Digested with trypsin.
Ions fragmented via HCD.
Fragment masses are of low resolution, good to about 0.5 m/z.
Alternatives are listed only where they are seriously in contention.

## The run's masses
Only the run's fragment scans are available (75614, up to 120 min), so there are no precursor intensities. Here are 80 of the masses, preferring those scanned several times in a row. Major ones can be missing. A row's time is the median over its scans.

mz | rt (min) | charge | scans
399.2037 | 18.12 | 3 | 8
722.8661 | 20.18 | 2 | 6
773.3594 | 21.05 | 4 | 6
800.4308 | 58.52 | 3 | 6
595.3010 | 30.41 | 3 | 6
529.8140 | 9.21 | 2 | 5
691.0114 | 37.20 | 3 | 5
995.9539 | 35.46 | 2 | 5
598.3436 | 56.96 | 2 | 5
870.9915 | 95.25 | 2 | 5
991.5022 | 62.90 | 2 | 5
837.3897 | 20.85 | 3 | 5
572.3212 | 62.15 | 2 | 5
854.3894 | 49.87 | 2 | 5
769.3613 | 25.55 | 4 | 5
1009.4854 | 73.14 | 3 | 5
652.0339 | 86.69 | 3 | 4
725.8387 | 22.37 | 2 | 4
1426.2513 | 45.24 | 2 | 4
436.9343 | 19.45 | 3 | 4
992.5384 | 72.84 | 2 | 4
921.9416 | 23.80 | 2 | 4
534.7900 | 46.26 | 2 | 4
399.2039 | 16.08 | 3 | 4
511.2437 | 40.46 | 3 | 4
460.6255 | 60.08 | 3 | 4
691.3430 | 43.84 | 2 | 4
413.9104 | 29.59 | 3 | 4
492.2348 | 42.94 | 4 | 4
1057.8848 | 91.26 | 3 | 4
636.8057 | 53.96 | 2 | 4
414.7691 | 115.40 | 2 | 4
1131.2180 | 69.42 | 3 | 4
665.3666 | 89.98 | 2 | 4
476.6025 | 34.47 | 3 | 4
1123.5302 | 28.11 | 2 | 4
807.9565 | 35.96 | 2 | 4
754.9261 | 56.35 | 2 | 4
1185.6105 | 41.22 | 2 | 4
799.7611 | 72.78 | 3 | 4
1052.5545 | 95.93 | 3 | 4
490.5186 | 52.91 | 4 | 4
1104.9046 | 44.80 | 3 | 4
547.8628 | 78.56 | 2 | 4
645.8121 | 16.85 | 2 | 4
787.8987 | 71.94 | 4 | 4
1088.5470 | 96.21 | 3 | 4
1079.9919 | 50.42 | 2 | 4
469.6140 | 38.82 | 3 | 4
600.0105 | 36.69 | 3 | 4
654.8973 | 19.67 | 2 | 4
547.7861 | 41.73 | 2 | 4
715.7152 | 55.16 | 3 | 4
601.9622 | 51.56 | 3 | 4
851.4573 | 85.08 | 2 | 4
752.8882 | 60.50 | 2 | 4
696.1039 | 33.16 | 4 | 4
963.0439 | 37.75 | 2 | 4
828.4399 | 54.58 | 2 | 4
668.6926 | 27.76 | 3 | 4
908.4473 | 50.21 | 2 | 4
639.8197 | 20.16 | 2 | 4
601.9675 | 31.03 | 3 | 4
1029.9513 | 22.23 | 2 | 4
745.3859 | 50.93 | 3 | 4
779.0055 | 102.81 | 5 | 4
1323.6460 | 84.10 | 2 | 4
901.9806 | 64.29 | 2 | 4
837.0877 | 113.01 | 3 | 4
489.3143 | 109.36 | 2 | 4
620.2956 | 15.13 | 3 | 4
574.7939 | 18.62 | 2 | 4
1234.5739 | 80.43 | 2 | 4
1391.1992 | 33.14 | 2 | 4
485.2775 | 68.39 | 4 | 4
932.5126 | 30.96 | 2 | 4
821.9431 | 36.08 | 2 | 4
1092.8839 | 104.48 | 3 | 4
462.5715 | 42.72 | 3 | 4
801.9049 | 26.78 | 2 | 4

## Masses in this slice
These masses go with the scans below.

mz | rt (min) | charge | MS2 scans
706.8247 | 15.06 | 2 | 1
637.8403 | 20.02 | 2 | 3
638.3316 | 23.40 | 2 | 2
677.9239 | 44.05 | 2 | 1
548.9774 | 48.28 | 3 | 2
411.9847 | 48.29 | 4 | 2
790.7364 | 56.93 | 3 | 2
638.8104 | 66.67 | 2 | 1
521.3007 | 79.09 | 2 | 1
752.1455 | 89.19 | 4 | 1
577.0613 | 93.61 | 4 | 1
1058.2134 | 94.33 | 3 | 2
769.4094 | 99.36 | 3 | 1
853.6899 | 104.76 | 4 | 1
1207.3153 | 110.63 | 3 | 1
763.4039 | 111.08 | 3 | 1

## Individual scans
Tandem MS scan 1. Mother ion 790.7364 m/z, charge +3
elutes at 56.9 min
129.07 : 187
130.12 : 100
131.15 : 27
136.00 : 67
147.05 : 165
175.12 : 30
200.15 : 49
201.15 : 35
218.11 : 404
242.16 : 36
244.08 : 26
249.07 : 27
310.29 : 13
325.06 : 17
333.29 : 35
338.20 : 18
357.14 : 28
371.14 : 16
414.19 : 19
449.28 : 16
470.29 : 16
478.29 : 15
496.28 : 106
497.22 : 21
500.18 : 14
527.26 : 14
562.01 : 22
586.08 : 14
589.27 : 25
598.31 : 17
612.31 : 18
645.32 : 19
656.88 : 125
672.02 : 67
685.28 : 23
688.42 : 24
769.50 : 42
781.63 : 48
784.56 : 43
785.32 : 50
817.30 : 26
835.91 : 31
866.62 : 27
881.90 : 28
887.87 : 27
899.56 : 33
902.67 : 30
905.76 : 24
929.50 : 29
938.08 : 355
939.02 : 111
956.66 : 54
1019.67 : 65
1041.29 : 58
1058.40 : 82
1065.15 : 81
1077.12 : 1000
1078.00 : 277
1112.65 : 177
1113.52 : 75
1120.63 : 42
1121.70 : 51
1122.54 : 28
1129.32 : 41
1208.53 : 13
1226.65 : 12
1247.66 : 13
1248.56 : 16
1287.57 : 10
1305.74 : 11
First choice: IQDLTERSDVLRGYLDYDAK 0.99
Ion assignments:
b18^2	1077.12
y2	218.11
b16^2	938.08
y1-H2O	129.07
b19^2	1112.65
y1	147.05
y11^2	656.88
y4	496.28
b9	1058.40
y18^2	1065.15
Imm-Y	136.00
b17^2	1019.67
y2-H2O	200.15
y19^2	1129.32
b2	242.16
y3	333.29
y14^2	835.91
b3	357.14
y4+i	497.22

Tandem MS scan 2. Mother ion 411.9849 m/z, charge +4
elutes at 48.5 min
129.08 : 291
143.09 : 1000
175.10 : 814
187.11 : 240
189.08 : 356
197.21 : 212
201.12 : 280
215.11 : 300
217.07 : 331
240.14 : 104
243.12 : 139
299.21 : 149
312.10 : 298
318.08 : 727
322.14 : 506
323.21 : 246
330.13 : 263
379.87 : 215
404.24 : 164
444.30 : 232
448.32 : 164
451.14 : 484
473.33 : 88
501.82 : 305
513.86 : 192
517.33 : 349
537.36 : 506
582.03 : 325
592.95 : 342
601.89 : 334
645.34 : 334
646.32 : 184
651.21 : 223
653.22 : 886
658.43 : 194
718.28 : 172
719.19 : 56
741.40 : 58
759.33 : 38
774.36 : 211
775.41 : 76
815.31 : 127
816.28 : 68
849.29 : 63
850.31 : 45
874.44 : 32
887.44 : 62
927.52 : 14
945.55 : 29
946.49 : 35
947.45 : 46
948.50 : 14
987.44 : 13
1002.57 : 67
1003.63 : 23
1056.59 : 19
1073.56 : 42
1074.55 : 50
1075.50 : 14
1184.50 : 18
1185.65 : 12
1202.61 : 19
First choice: ISEIEADLEKLTRK 0.99
Ion assignments:
y9^2	537.36
y4	517.33
y10^2	601.89
y5	645.34
y8^2	501.82
b3-H2O	312.10
y1-H2O	129.08
b2	201.12
b3	330.13
y7^2	444.30
b7^2	379.87
y6	774.36
y11^2	658.43
y5+i	646.32
y3	404.24
y6+i	775.41
y8	1002.57
y7	887.44
y9	1073.56
y8+i	1003.63
y10	1202.61

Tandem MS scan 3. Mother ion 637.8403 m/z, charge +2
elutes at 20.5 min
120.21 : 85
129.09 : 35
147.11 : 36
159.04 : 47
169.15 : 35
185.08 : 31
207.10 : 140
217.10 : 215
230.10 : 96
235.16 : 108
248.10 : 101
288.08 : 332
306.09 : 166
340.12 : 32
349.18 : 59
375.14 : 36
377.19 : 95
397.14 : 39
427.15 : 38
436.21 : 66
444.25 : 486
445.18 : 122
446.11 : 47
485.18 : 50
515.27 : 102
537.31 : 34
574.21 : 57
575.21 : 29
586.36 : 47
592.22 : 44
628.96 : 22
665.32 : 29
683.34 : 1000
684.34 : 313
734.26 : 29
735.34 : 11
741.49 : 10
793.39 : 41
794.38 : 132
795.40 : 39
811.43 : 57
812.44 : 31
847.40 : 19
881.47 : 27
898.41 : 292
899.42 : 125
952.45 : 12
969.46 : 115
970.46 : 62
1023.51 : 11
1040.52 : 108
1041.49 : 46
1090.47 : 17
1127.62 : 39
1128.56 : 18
First choice: FSAASQPAAPVTK 0.99
Ion assignments:
y7	683.34
y4	444.25
b3-H2O	288.08
y7+i	684.34
y9	898.41
b2-H2O	217.10
b3	306.09
a2	207.10
y8-NH3	794.38
y9+i	899.42
y4+i	445.18
y10	969.46
y11	1040.52
b2	235.16
y5	515.27
y2	248.10
y2-H2O	230.10
b4	377.19
a5	436.21
y10+i	970.46
a4	349.18
b6-H2O	574.21
y8	811.43
y10^2	485.18
y6	586.36
y11+i	1041.49
b6	592.22
y8-H2O	793.39
y8-H2O^2	397.14
y8-NH3+i	795.40
y12	1127.62
y4-NH3	427.15
y1	147.11
y1-H2O	129.09
y8+i	812.44
y7-H2O	665.32
y9-NH3	881.47
precursor-H2O^2	628.96
b12	1128.56
y10-NH3	952.45
y11-NH3	1023.51

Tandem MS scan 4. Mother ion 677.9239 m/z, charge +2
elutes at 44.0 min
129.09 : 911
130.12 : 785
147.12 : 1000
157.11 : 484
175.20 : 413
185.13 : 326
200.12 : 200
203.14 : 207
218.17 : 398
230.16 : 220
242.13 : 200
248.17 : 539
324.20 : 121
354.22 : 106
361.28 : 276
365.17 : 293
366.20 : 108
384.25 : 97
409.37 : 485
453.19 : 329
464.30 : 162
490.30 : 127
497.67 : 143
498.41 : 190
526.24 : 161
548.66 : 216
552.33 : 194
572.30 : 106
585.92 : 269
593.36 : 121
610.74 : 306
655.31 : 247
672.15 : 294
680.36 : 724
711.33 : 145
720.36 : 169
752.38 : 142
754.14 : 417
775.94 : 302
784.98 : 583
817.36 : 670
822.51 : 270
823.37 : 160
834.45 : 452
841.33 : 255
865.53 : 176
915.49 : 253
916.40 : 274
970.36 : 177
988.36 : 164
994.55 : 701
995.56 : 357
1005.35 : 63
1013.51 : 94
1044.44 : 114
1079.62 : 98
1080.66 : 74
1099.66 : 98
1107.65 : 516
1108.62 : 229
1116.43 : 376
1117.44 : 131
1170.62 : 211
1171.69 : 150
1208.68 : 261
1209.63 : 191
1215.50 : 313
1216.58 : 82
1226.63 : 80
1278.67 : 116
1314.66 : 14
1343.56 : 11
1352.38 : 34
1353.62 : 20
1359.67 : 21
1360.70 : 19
First choice: AIAQLRVIELTK 0.99
Ion assignments:
y1	147.12
y1-H2O	129.09
b9	994.55
y2	248.17
b10	1107.65
a2	157.11
b9+i	995.56
b2	185.13
y3	361.28
y10^2	585.92
b11	1208.68
b10+i	1108.62
y2-H2O	230.16
y10	1170.62
b11+i	1209.63
b8	865.53
y10+i	1171.69
b7	752.38
y4	490.30
y9	1099.66
b4	384.25

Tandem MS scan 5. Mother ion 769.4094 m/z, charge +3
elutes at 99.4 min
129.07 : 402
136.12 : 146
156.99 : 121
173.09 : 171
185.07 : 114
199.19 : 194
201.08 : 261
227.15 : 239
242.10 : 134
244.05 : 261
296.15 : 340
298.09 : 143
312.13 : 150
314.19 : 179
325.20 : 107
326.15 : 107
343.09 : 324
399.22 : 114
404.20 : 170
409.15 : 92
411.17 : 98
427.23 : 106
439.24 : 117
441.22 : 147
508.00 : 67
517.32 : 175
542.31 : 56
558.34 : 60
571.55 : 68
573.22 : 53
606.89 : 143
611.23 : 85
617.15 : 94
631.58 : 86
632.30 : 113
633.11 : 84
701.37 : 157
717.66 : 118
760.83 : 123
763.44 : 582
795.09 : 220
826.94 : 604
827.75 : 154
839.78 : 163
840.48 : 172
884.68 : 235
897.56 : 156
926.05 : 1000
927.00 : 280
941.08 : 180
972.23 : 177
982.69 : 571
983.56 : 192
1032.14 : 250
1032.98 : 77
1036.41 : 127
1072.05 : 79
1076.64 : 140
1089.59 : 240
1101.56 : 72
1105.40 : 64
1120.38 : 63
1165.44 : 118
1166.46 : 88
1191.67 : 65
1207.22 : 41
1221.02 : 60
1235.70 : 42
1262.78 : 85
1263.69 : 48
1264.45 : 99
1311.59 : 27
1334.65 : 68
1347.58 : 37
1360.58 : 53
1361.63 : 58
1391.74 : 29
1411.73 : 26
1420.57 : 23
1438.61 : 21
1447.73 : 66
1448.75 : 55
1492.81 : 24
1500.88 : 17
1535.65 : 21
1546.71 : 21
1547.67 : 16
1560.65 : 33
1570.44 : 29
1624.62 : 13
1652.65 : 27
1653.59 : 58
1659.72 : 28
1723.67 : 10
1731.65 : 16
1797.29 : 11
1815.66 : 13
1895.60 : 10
First choice: QDVLGDLMSRN[+0.9840]FIDAIIKEK 0.95
Ion assignments:
y16^2	926.05
precursor-H2O^3	763.44
y17^2	982.69
y1-H2O	129.07
b3	343.09
b2	244.05
y18^2	1032.14
y19^2	1089.59
b2-NH3	227.15
y4	517.32
y3	404.20
y14^2	839.78
y6	701.37
y15^2	897.56
b11-H2O^2	606.89
y9	1076.64
b4-NH3	439.24
b3-H2O	325.20
b6-NH3	611.23
y10	1191.67
b10^2	558.34
b12-NH3	1360.58
y11	1347.58
b15-NH3	1659.72

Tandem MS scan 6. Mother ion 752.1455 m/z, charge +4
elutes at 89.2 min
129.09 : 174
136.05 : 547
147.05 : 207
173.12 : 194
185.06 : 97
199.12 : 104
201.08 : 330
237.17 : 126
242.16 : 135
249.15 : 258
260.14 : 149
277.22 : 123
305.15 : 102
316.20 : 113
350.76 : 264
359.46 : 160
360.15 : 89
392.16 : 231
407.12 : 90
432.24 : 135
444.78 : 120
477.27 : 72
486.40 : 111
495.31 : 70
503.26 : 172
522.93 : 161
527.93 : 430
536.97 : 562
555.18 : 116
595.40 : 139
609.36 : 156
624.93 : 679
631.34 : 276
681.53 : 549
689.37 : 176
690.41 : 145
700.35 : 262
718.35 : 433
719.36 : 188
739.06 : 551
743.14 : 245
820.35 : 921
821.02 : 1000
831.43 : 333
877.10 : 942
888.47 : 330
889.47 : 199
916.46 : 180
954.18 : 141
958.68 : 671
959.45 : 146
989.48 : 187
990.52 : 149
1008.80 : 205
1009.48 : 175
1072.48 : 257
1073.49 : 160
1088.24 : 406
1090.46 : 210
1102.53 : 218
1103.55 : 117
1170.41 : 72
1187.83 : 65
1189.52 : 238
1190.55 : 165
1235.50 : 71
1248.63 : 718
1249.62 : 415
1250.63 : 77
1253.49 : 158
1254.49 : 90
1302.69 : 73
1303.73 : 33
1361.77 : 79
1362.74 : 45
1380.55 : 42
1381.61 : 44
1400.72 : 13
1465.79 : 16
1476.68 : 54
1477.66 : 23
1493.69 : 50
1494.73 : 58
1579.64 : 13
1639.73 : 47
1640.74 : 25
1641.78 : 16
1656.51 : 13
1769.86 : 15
First choice: RFQAQSLGTTYIYDIPEMFRQSLIK 0.99
Ion assignments:
y14^2	877.10
y13^2	820.35
y10	1248.63
y10^2	624.93
y15^2	958.68
y12^2	739.06
y11^2	681.53
Imm-Y	136.05
b6	718.35
y10+i	1249.62
y18^2	1088.24
b7	831.43
b8	888.47
b5	631.34
b6-H2O	700.35
b10-H2O	1072.48
b10	1090.46
y1	147.05
b8+i	889.47
b6+i	719.36
b9	989.48
b23^3	916.46
y16^2	1009.48
a1 or y1-H2O	129.09
b4	503.26
b11	1253.49
y2	260.14
b9+i	990.52
b24^3	954.18
y2-H2O	242.16
b3	432.24
b8^2	444.78
b5^2	316.20
b11+i	1254.49
b6^2	360.15
y11	1361.77
b11-H2O	1235.50
b9^2	495.31
y12	1476.68
y13	1639.73
y11+i	1362.74
y13+i	1640.74
y12+i	1477.66

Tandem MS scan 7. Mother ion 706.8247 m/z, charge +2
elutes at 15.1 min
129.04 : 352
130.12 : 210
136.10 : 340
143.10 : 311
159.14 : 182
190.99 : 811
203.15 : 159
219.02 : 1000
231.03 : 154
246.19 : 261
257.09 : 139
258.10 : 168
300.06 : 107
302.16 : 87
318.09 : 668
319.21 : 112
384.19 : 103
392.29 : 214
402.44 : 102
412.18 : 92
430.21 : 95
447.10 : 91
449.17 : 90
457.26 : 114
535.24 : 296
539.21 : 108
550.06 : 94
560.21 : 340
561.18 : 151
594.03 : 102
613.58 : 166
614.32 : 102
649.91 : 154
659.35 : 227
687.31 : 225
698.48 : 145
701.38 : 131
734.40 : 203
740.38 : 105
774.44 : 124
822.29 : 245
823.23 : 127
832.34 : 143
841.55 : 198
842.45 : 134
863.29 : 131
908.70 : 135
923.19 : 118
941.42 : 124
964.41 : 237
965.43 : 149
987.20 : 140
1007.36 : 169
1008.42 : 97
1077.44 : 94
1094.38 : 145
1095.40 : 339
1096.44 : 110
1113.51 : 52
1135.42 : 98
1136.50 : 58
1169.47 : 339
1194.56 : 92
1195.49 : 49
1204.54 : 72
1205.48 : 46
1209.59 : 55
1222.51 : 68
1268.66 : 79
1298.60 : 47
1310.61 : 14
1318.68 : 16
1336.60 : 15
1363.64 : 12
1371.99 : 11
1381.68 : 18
First choice: SMVMTEAQKESTA 0.99
Ion assignments:
b2	219.02
a2 or y2	190.99
b3	318.09
y10	1095.40
y5	535.24
y9	964.41
y7	734.40
y9+i	965.43
y8	863.29
y10+i	1096.44
b3-H2O	300.06
b10	1135.42
b5	550.06
y10-H2O	1077.44
y11	1194.56
b4	449.17
b11-H2O	1204.54
b11	1222.51
b10+i	1136.50
y11+i	1195.49

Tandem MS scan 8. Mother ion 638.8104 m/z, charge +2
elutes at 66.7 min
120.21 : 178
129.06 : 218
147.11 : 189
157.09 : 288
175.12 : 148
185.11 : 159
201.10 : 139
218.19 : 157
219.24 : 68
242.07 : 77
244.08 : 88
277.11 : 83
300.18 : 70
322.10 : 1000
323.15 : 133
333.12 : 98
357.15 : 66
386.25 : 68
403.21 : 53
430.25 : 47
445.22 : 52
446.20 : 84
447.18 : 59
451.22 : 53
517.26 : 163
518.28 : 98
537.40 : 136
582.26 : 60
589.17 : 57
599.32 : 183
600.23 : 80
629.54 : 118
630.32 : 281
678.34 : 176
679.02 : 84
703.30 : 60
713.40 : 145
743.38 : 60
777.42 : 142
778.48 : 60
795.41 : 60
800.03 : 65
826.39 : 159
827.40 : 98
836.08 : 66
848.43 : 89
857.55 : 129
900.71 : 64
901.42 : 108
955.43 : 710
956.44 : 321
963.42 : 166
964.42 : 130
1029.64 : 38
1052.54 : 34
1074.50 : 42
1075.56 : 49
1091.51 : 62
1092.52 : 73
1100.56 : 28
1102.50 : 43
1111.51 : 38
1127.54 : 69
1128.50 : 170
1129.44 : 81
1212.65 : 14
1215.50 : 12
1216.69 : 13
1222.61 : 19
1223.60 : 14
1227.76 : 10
First choice: [+43.0058]-MFEINPVNNR 0.85; anything else 0.15
Ion assignments:
b2	322.10
y8	955.43
y8+i	956.44
y1-H2O	157.09
a1	147.11
y5	599.32
Imm-F	120.21
b5	678.34
y7	826.39
y1 or b1	175.12
y6	713.40
y7+i	827.40
y5+i	600.23
y5^2	300.18
y3-NH3	386.25
y6^2	357.15
y5-NH3	582.26
y3	403.21
b3	451.22
a9	1074.50

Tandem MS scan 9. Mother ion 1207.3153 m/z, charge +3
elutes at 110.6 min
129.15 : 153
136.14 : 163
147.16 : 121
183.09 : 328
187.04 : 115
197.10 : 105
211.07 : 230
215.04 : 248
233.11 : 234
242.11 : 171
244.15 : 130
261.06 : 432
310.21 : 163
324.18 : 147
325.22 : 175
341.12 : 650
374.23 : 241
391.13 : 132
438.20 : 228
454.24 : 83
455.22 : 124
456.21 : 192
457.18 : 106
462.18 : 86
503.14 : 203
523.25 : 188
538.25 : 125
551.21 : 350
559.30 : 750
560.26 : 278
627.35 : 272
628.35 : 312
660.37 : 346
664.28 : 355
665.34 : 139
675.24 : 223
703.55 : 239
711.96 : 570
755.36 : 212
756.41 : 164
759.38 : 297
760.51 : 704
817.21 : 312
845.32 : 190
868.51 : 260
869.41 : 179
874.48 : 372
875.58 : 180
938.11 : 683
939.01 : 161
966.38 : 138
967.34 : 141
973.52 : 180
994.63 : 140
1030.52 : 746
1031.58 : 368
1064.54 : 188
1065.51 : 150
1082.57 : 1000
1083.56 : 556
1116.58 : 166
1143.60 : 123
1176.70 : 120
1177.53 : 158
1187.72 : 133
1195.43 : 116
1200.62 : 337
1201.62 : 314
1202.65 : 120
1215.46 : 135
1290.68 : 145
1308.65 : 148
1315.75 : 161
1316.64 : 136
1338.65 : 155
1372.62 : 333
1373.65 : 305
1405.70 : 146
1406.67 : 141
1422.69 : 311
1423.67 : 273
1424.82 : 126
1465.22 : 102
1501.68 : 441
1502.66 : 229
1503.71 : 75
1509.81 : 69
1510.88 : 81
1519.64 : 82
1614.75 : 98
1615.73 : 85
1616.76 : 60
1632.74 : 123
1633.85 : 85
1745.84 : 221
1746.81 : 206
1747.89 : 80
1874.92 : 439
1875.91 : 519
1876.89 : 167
First choice: ITLQN[+0.9840]GKLNVPENPIIPYIEGDGIGVDVTPAMLK 0.80; ITLQNGKLN[+0.9840]VPENPIIPYIEGDGIGVDVTPAMLK 0.10; ITLQ[+0.9840]NGKLNVPENPIIPYIEGDGIGVDVTPAMLK 0.05
The peaks do not settle the modification site.
Ion assignments (first sequence):
b10	1082.57
y5	559.30
y10	1030.52
b14^2	760.51
y18^2	938.11
b13^2	711.96
b10+i	1083.56
y18+i	1875.91
y15	1501.68
y18	1874.92
y8	874.48
y10+i	1031.58
y6	660.37
y12	1200.62
y14	1372.62
y12+i	1201.62
b15^2	817.21
b6	628.35
b13	1422.69
y7	759.38
y5+i	560.26
b13+i	1423.67
b2	215.04
y15+i	1502.66
b4-H2O	438.20
b16	1745.84
b16+i	1746.81
b4	456.21
b10-H2O	1064.54
y9	973.52
y8+i	875.58
y2-H2O	242.11
b3-H2O	310.21
Imm-Y	136.14
y13	1315.75
y1-H2O	129.15
b12	1308.65
b13-NH3	1405.70
b12-H2O	1290.68
b13-NH3+i	1406.67
y19^2 or b18-H2O^2	994.63
y13+i	1316.64
y3	391.13
b15	1632.74
y11	1143.60
y1	147.16
b2-H2O	197.10
y16	1614.75
y4	462.18
b15+i	1633.85
y16+i	1615.73
b14	1519.64

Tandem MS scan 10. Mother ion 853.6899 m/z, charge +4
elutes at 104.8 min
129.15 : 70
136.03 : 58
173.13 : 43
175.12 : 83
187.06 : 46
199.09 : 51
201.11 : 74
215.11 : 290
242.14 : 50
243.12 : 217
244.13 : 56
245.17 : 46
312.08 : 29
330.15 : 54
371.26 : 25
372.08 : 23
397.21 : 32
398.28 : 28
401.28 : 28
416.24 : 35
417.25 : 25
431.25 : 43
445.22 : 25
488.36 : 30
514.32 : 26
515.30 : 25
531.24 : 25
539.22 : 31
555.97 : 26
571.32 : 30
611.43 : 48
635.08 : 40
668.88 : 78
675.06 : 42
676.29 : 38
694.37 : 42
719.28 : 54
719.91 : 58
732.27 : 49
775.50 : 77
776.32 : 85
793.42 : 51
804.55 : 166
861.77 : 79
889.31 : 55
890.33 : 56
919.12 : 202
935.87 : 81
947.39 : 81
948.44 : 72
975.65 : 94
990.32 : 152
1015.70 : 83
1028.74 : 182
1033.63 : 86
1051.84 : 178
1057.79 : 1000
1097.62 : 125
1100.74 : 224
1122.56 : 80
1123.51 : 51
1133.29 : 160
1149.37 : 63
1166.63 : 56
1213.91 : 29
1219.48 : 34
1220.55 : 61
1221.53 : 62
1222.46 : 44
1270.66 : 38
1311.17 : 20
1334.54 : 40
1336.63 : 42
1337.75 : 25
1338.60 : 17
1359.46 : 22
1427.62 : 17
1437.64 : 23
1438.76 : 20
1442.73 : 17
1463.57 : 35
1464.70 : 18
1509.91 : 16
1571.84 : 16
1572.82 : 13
First choice: LESNYLRGTIAEDLNDGLTGGFKGDNFLLIR 0.90
Ion assignments:
a2	215.11
b2	243.12
y17^2	919.12
y15^2	804.55
y21^2	1133.29
y27^3	990.32
y20^2	1097.62
y18^2	975.65
y14^2	776.32
y1	175.12
y26^3	935.87
y8	947.39
y12^2	668.88
y6	775.50
Imm-Y	136.03
b3	330.15
y12	1336.63
b3-H2O	312.08
y3	401.28
y4	514.32
y12+i	1337.75
y13	1437.64
y13+i	1438.76

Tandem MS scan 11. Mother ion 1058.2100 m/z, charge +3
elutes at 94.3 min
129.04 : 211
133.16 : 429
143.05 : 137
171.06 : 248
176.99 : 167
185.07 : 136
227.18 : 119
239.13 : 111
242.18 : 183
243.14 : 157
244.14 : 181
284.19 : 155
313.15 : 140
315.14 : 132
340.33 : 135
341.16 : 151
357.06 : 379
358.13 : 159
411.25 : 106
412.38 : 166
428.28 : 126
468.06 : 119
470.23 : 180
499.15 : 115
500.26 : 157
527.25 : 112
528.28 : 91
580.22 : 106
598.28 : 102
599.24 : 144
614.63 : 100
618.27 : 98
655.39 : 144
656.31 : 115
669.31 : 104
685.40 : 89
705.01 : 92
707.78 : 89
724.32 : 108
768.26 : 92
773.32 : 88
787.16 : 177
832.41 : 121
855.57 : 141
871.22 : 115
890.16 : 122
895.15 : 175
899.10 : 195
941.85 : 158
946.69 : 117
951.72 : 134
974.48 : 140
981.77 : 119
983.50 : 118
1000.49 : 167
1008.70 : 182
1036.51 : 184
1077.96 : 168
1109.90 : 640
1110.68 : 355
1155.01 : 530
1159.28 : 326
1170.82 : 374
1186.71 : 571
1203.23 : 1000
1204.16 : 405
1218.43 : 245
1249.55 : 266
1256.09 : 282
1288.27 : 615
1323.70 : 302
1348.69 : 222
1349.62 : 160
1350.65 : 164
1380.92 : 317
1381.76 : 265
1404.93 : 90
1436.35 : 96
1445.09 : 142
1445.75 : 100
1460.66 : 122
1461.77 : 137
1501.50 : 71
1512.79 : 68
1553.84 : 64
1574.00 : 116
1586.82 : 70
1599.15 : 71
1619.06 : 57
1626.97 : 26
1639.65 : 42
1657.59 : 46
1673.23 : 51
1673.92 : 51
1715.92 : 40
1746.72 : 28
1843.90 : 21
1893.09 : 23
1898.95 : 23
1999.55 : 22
First choice: VALQDAGLSVSDIDDVILVGGQ[+0.9840]TRMPM[+15.9949]VQK 0.80; VALQDAGLSVSDIDDVILVGGQTRMPM[+15.9949]VQ[+0.9840]K 0.10; anything else 0.10
The peaks do not settle the modification site.
Ion assignments (first sequence):
y22^2	1203.23
y20^2	1109.90
y24^2	1288.27
y21^2	1159.28
y26^2	1380.92
y25^2	1323.70
y11	1249.55
b2	171.06
y12	1348.69
y1-H2O	129.04
y16^2	895.15
b4	412.38
y12+i	1349.62
b3	284.19
b7	655.39
y27^2	1445.09
b9	855.57
y13	1461.77
a2	143.05
b5	527.25
b6-H2O	580.22
b6	598.28
y5	618.27
y27-H2O^2	1436.35
b8	768.26
y28^2	1501.50
y15	1673.92

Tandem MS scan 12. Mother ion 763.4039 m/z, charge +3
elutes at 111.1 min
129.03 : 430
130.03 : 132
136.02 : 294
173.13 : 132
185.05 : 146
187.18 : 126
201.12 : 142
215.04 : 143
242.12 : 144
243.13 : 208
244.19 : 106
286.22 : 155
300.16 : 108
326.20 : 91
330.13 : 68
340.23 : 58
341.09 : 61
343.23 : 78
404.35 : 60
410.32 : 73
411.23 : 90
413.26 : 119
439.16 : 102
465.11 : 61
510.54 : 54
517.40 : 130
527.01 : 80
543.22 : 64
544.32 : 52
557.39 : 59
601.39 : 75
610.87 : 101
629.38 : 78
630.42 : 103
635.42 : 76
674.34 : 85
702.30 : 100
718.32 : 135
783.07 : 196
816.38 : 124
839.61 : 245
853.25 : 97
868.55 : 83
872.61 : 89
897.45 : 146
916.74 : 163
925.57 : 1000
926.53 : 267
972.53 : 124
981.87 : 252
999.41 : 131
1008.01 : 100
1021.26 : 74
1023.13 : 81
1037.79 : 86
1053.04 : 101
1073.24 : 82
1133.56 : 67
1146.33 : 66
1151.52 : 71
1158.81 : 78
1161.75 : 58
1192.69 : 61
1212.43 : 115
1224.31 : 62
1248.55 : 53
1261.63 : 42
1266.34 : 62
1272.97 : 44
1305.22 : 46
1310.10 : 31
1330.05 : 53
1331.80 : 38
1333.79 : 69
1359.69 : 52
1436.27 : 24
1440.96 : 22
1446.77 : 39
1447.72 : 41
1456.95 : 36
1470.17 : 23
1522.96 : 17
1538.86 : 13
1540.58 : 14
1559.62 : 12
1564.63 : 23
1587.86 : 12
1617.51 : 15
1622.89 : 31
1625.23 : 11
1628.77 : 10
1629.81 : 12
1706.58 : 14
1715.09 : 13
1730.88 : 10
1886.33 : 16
Relative to scan 5, the neutral mass is about 18.02 Da lighter. Shared peaks include that scan's y3, y4, y14^2, y15^2 and y16^2.
First choice: [-17.0265]-QDVLGDLMSRNFIDAIIKEK 0.99
Ion assignments:
y16^2	925.57
y1-H2O	129.03
y17^2	981.87
y14^2	839.61
y13^2	783.07
y15^2	897.45
y4	517.40
y7	816.38
b11	1212.43
y5	630.42
b4	439.16
b3	326.20
a4	411.23
y11^2	674.34
y8^2	465.11
y3	404.35
b12	1359.69
y13	1564.63

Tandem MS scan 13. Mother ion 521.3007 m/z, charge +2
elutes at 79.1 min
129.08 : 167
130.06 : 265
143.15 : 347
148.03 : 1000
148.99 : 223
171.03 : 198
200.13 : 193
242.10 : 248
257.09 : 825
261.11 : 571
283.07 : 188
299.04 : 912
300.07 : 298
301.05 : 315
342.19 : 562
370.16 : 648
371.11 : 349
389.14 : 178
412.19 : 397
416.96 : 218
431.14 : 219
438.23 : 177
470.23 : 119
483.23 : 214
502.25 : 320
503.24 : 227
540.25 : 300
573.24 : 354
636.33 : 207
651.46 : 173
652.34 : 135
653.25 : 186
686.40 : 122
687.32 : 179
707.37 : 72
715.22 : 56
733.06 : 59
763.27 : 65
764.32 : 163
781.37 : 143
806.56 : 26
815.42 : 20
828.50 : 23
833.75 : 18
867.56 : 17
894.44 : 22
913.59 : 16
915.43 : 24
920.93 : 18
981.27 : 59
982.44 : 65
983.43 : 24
First choice: AANIIGIQIE 0.99
Ion assignments:
y1	148.03
b3	257.09
b4	370.16
y2	261.11
a4	342.19
b2	143.15
y4	502.25
b6	540.25
y1-H2O	130.06
b5	483.23
b7-NH3	636.33
b7	653.25
y3	389.14
b8-NH3	764.32
b8	781.37
b8-H2O	763.27
b9	894.44

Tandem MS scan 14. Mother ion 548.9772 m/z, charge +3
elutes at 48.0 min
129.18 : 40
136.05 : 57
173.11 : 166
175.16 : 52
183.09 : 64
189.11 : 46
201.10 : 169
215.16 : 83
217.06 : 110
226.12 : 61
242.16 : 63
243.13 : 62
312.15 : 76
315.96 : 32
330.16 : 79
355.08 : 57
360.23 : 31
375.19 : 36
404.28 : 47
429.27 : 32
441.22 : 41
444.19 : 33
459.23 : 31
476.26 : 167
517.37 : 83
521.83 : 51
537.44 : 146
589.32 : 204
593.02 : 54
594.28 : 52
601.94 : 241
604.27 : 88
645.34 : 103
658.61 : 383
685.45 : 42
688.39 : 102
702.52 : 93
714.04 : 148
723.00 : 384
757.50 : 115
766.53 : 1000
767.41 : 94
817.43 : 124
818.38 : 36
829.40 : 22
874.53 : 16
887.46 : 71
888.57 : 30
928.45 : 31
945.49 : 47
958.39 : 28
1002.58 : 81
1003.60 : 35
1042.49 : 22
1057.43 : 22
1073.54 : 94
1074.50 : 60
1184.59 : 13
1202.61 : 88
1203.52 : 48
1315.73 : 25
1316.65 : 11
The same neutral mass as scan 2, at another charge. Recurring here: scan 2's y7, y7^2, y8, y9, y9^2, y10, y10^2 and y11^2.
First choice: ISEIEADLEKLTRK 0.99
Ion assignments:
y13^2	766.53
y12^2	723.00
y11^2	658.61
y10^2	601.94
b2	201.10
a2	173.11
y12-H2O^2	714.04
y9^2	537.44
y13-H2O^2 or y6-NH3	757.50
y5	645.34
y9	1073.54
y10	1202.61
y4	517.37
y8	1002.58
b3	330.16
b3-H2O	312.15
y7	887.46
b2-H2O	183.09
y9+i	1074.50
y10+i	1203.52
y3	404.28
y1-H2O	129.18
y8+i	1003.60
y7^2	444.19
y7+i	888.57
y11	1315.73
y10-H2O	1184.59
y11+i	1316.65

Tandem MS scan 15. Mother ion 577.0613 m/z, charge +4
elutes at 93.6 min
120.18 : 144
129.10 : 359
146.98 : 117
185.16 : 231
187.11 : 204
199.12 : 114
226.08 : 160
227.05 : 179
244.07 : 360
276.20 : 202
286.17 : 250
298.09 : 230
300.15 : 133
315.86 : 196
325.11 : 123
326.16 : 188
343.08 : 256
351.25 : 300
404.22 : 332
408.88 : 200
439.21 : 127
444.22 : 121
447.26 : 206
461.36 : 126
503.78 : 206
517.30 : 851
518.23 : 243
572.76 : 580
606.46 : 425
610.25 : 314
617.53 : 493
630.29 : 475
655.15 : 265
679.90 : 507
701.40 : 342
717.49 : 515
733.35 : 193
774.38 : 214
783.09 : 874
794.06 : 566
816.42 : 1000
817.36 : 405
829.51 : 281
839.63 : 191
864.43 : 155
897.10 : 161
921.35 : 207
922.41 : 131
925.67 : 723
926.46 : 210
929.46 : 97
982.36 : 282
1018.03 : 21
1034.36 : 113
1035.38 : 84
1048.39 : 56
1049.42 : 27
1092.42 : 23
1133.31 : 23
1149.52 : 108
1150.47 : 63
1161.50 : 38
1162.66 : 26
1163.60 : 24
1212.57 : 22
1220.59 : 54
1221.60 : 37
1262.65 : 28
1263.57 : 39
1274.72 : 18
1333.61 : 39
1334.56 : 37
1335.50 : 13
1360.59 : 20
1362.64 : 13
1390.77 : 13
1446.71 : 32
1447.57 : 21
Compared with scan 5, the neutral mass is about 0.99 Da lighter. Recurring here: that scan's b3, y3, y4, y6, y14^2, y15^2, y16^2 and y17^2.
First choice: QDVLGDLMSRNFIDAIIKEK 0.99
Ion assignments:
y7	816.42
y13^2	783.09
y4	517.30
y16^2	925.67
precursor-H2O^4	572.76
b14-H2O^2	794.06
y12^2	717.49
b12-H2O^2	679.90
y16^3	617.53
y5	630.29
b11-H2O^2	606.46
y7+i	817.36
b2	244.07
y1-H2O	129.10
y6	701.40
y3	404.22
b6-H2O	610.25
y6^2	351.25
y17^2	982.36
b15-H2O^2	829.51
y17^3	655.15
b3	343.08
y4+i	518.23
y13-NH3^2 or y13-H2O^2	774.38
y2	276.20
y7^2	408.88
y5^2	315.86
y14^2	839.63
b3-NH3	326.16
b2-NH3	227.05
y15^2	897.10
b2-H2O	226.08
Imm-F	120.18
b4-NH3	439.21
b3-H2O	325.11
y1	146.98
y8	929.46
b11-NH3	1212.57

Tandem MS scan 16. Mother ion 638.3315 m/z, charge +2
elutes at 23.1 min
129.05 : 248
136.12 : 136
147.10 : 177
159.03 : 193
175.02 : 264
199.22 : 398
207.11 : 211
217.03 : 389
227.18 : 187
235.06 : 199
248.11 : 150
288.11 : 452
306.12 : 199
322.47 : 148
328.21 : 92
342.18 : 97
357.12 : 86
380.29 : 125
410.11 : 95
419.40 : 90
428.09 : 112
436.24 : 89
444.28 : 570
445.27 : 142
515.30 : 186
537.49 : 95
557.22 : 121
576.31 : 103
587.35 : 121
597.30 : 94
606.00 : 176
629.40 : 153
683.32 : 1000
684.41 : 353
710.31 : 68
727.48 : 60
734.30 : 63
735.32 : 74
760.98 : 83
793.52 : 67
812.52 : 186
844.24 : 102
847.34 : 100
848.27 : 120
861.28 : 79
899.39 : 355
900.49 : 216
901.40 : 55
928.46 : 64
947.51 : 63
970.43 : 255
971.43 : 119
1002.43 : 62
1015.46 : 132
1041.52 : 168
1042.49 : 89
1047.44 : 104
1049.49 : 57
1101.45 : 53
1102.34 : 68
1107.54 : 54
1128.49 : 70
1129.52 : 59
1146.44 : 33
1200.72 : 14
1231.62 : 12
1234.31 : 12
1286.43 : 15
Relative to scan 3, this peptide measures about 0.98 Da heavier. Recurring here: that scan's b2, b3, y1, y2, y4, y5 and y7.
First choice: FSAASQ[+0.9840]PAAPVTK 0.98
Ion assignments:
y7	683.32
y4	444.28
b3-H2O	288.11
b2-H2O	217.03
y9	899.39
y7+i	684.41
y10	970.43
y1-H2O	129.05
y9+i	900.49
a2	207.11
b2	235.06
b3	306.12
y8	812.52
y5	515.30
y1	147.10
y11	1041.52
precursor-H2O^2	629.40
y2	248.11
y4+i	445.27
y10+i	971.43
y7^2	342.18
a5	436.24
y11+i	1042.49
y12	1128.49
b12	1129.52
a12	1101.45

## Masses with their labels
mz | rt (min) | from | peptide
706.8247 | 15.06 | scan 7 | SMVMTEAQKESTA
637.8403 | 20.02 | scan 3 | FSAASQPAAPVTK
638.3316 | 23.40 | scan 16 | FSAASQ[+0.9840]PAAPVTK
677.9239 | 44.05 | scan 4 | AIAQLRVIELTK
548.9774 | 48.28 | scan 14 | ISEIEADLEKLTRK
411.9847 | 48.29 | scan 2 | ISEIEADLEKLTRK
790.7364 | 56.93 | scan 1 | IQDLTERSDVLRGYLDYDAK
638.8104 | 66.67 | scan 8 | [+43.0058]-MFEINPVNNR
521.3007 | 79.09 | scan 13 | AANIIGIQIE
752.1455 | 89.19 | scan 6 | RFQAQSLGTTYIYDIPEMFRQSLIK
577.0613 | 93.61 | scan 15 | QDVLGDLMSRNFIDAIIKEK
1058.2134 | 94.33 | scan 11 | VALQDAGLSVSDIDDVILVGGQ[+0.9840]TRMPM[+15.9949]VQK (site uncertain)
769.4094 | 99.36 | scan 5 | QDVLGDLMSRN[+0.9840]FIDAIIKEK
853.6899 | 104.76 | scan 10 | LESNYLRGTIAEDLNDGLTGGFKGDNFLLIR
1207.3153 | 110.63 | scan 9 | ITLQN[+0.9840]GKLNVPENPIIPYIEGDGIGVDVTPAMLK (site uncertain)
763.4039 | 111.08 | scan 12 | [-17.0265]-QDVLGDLMSRNFIDAIIKEK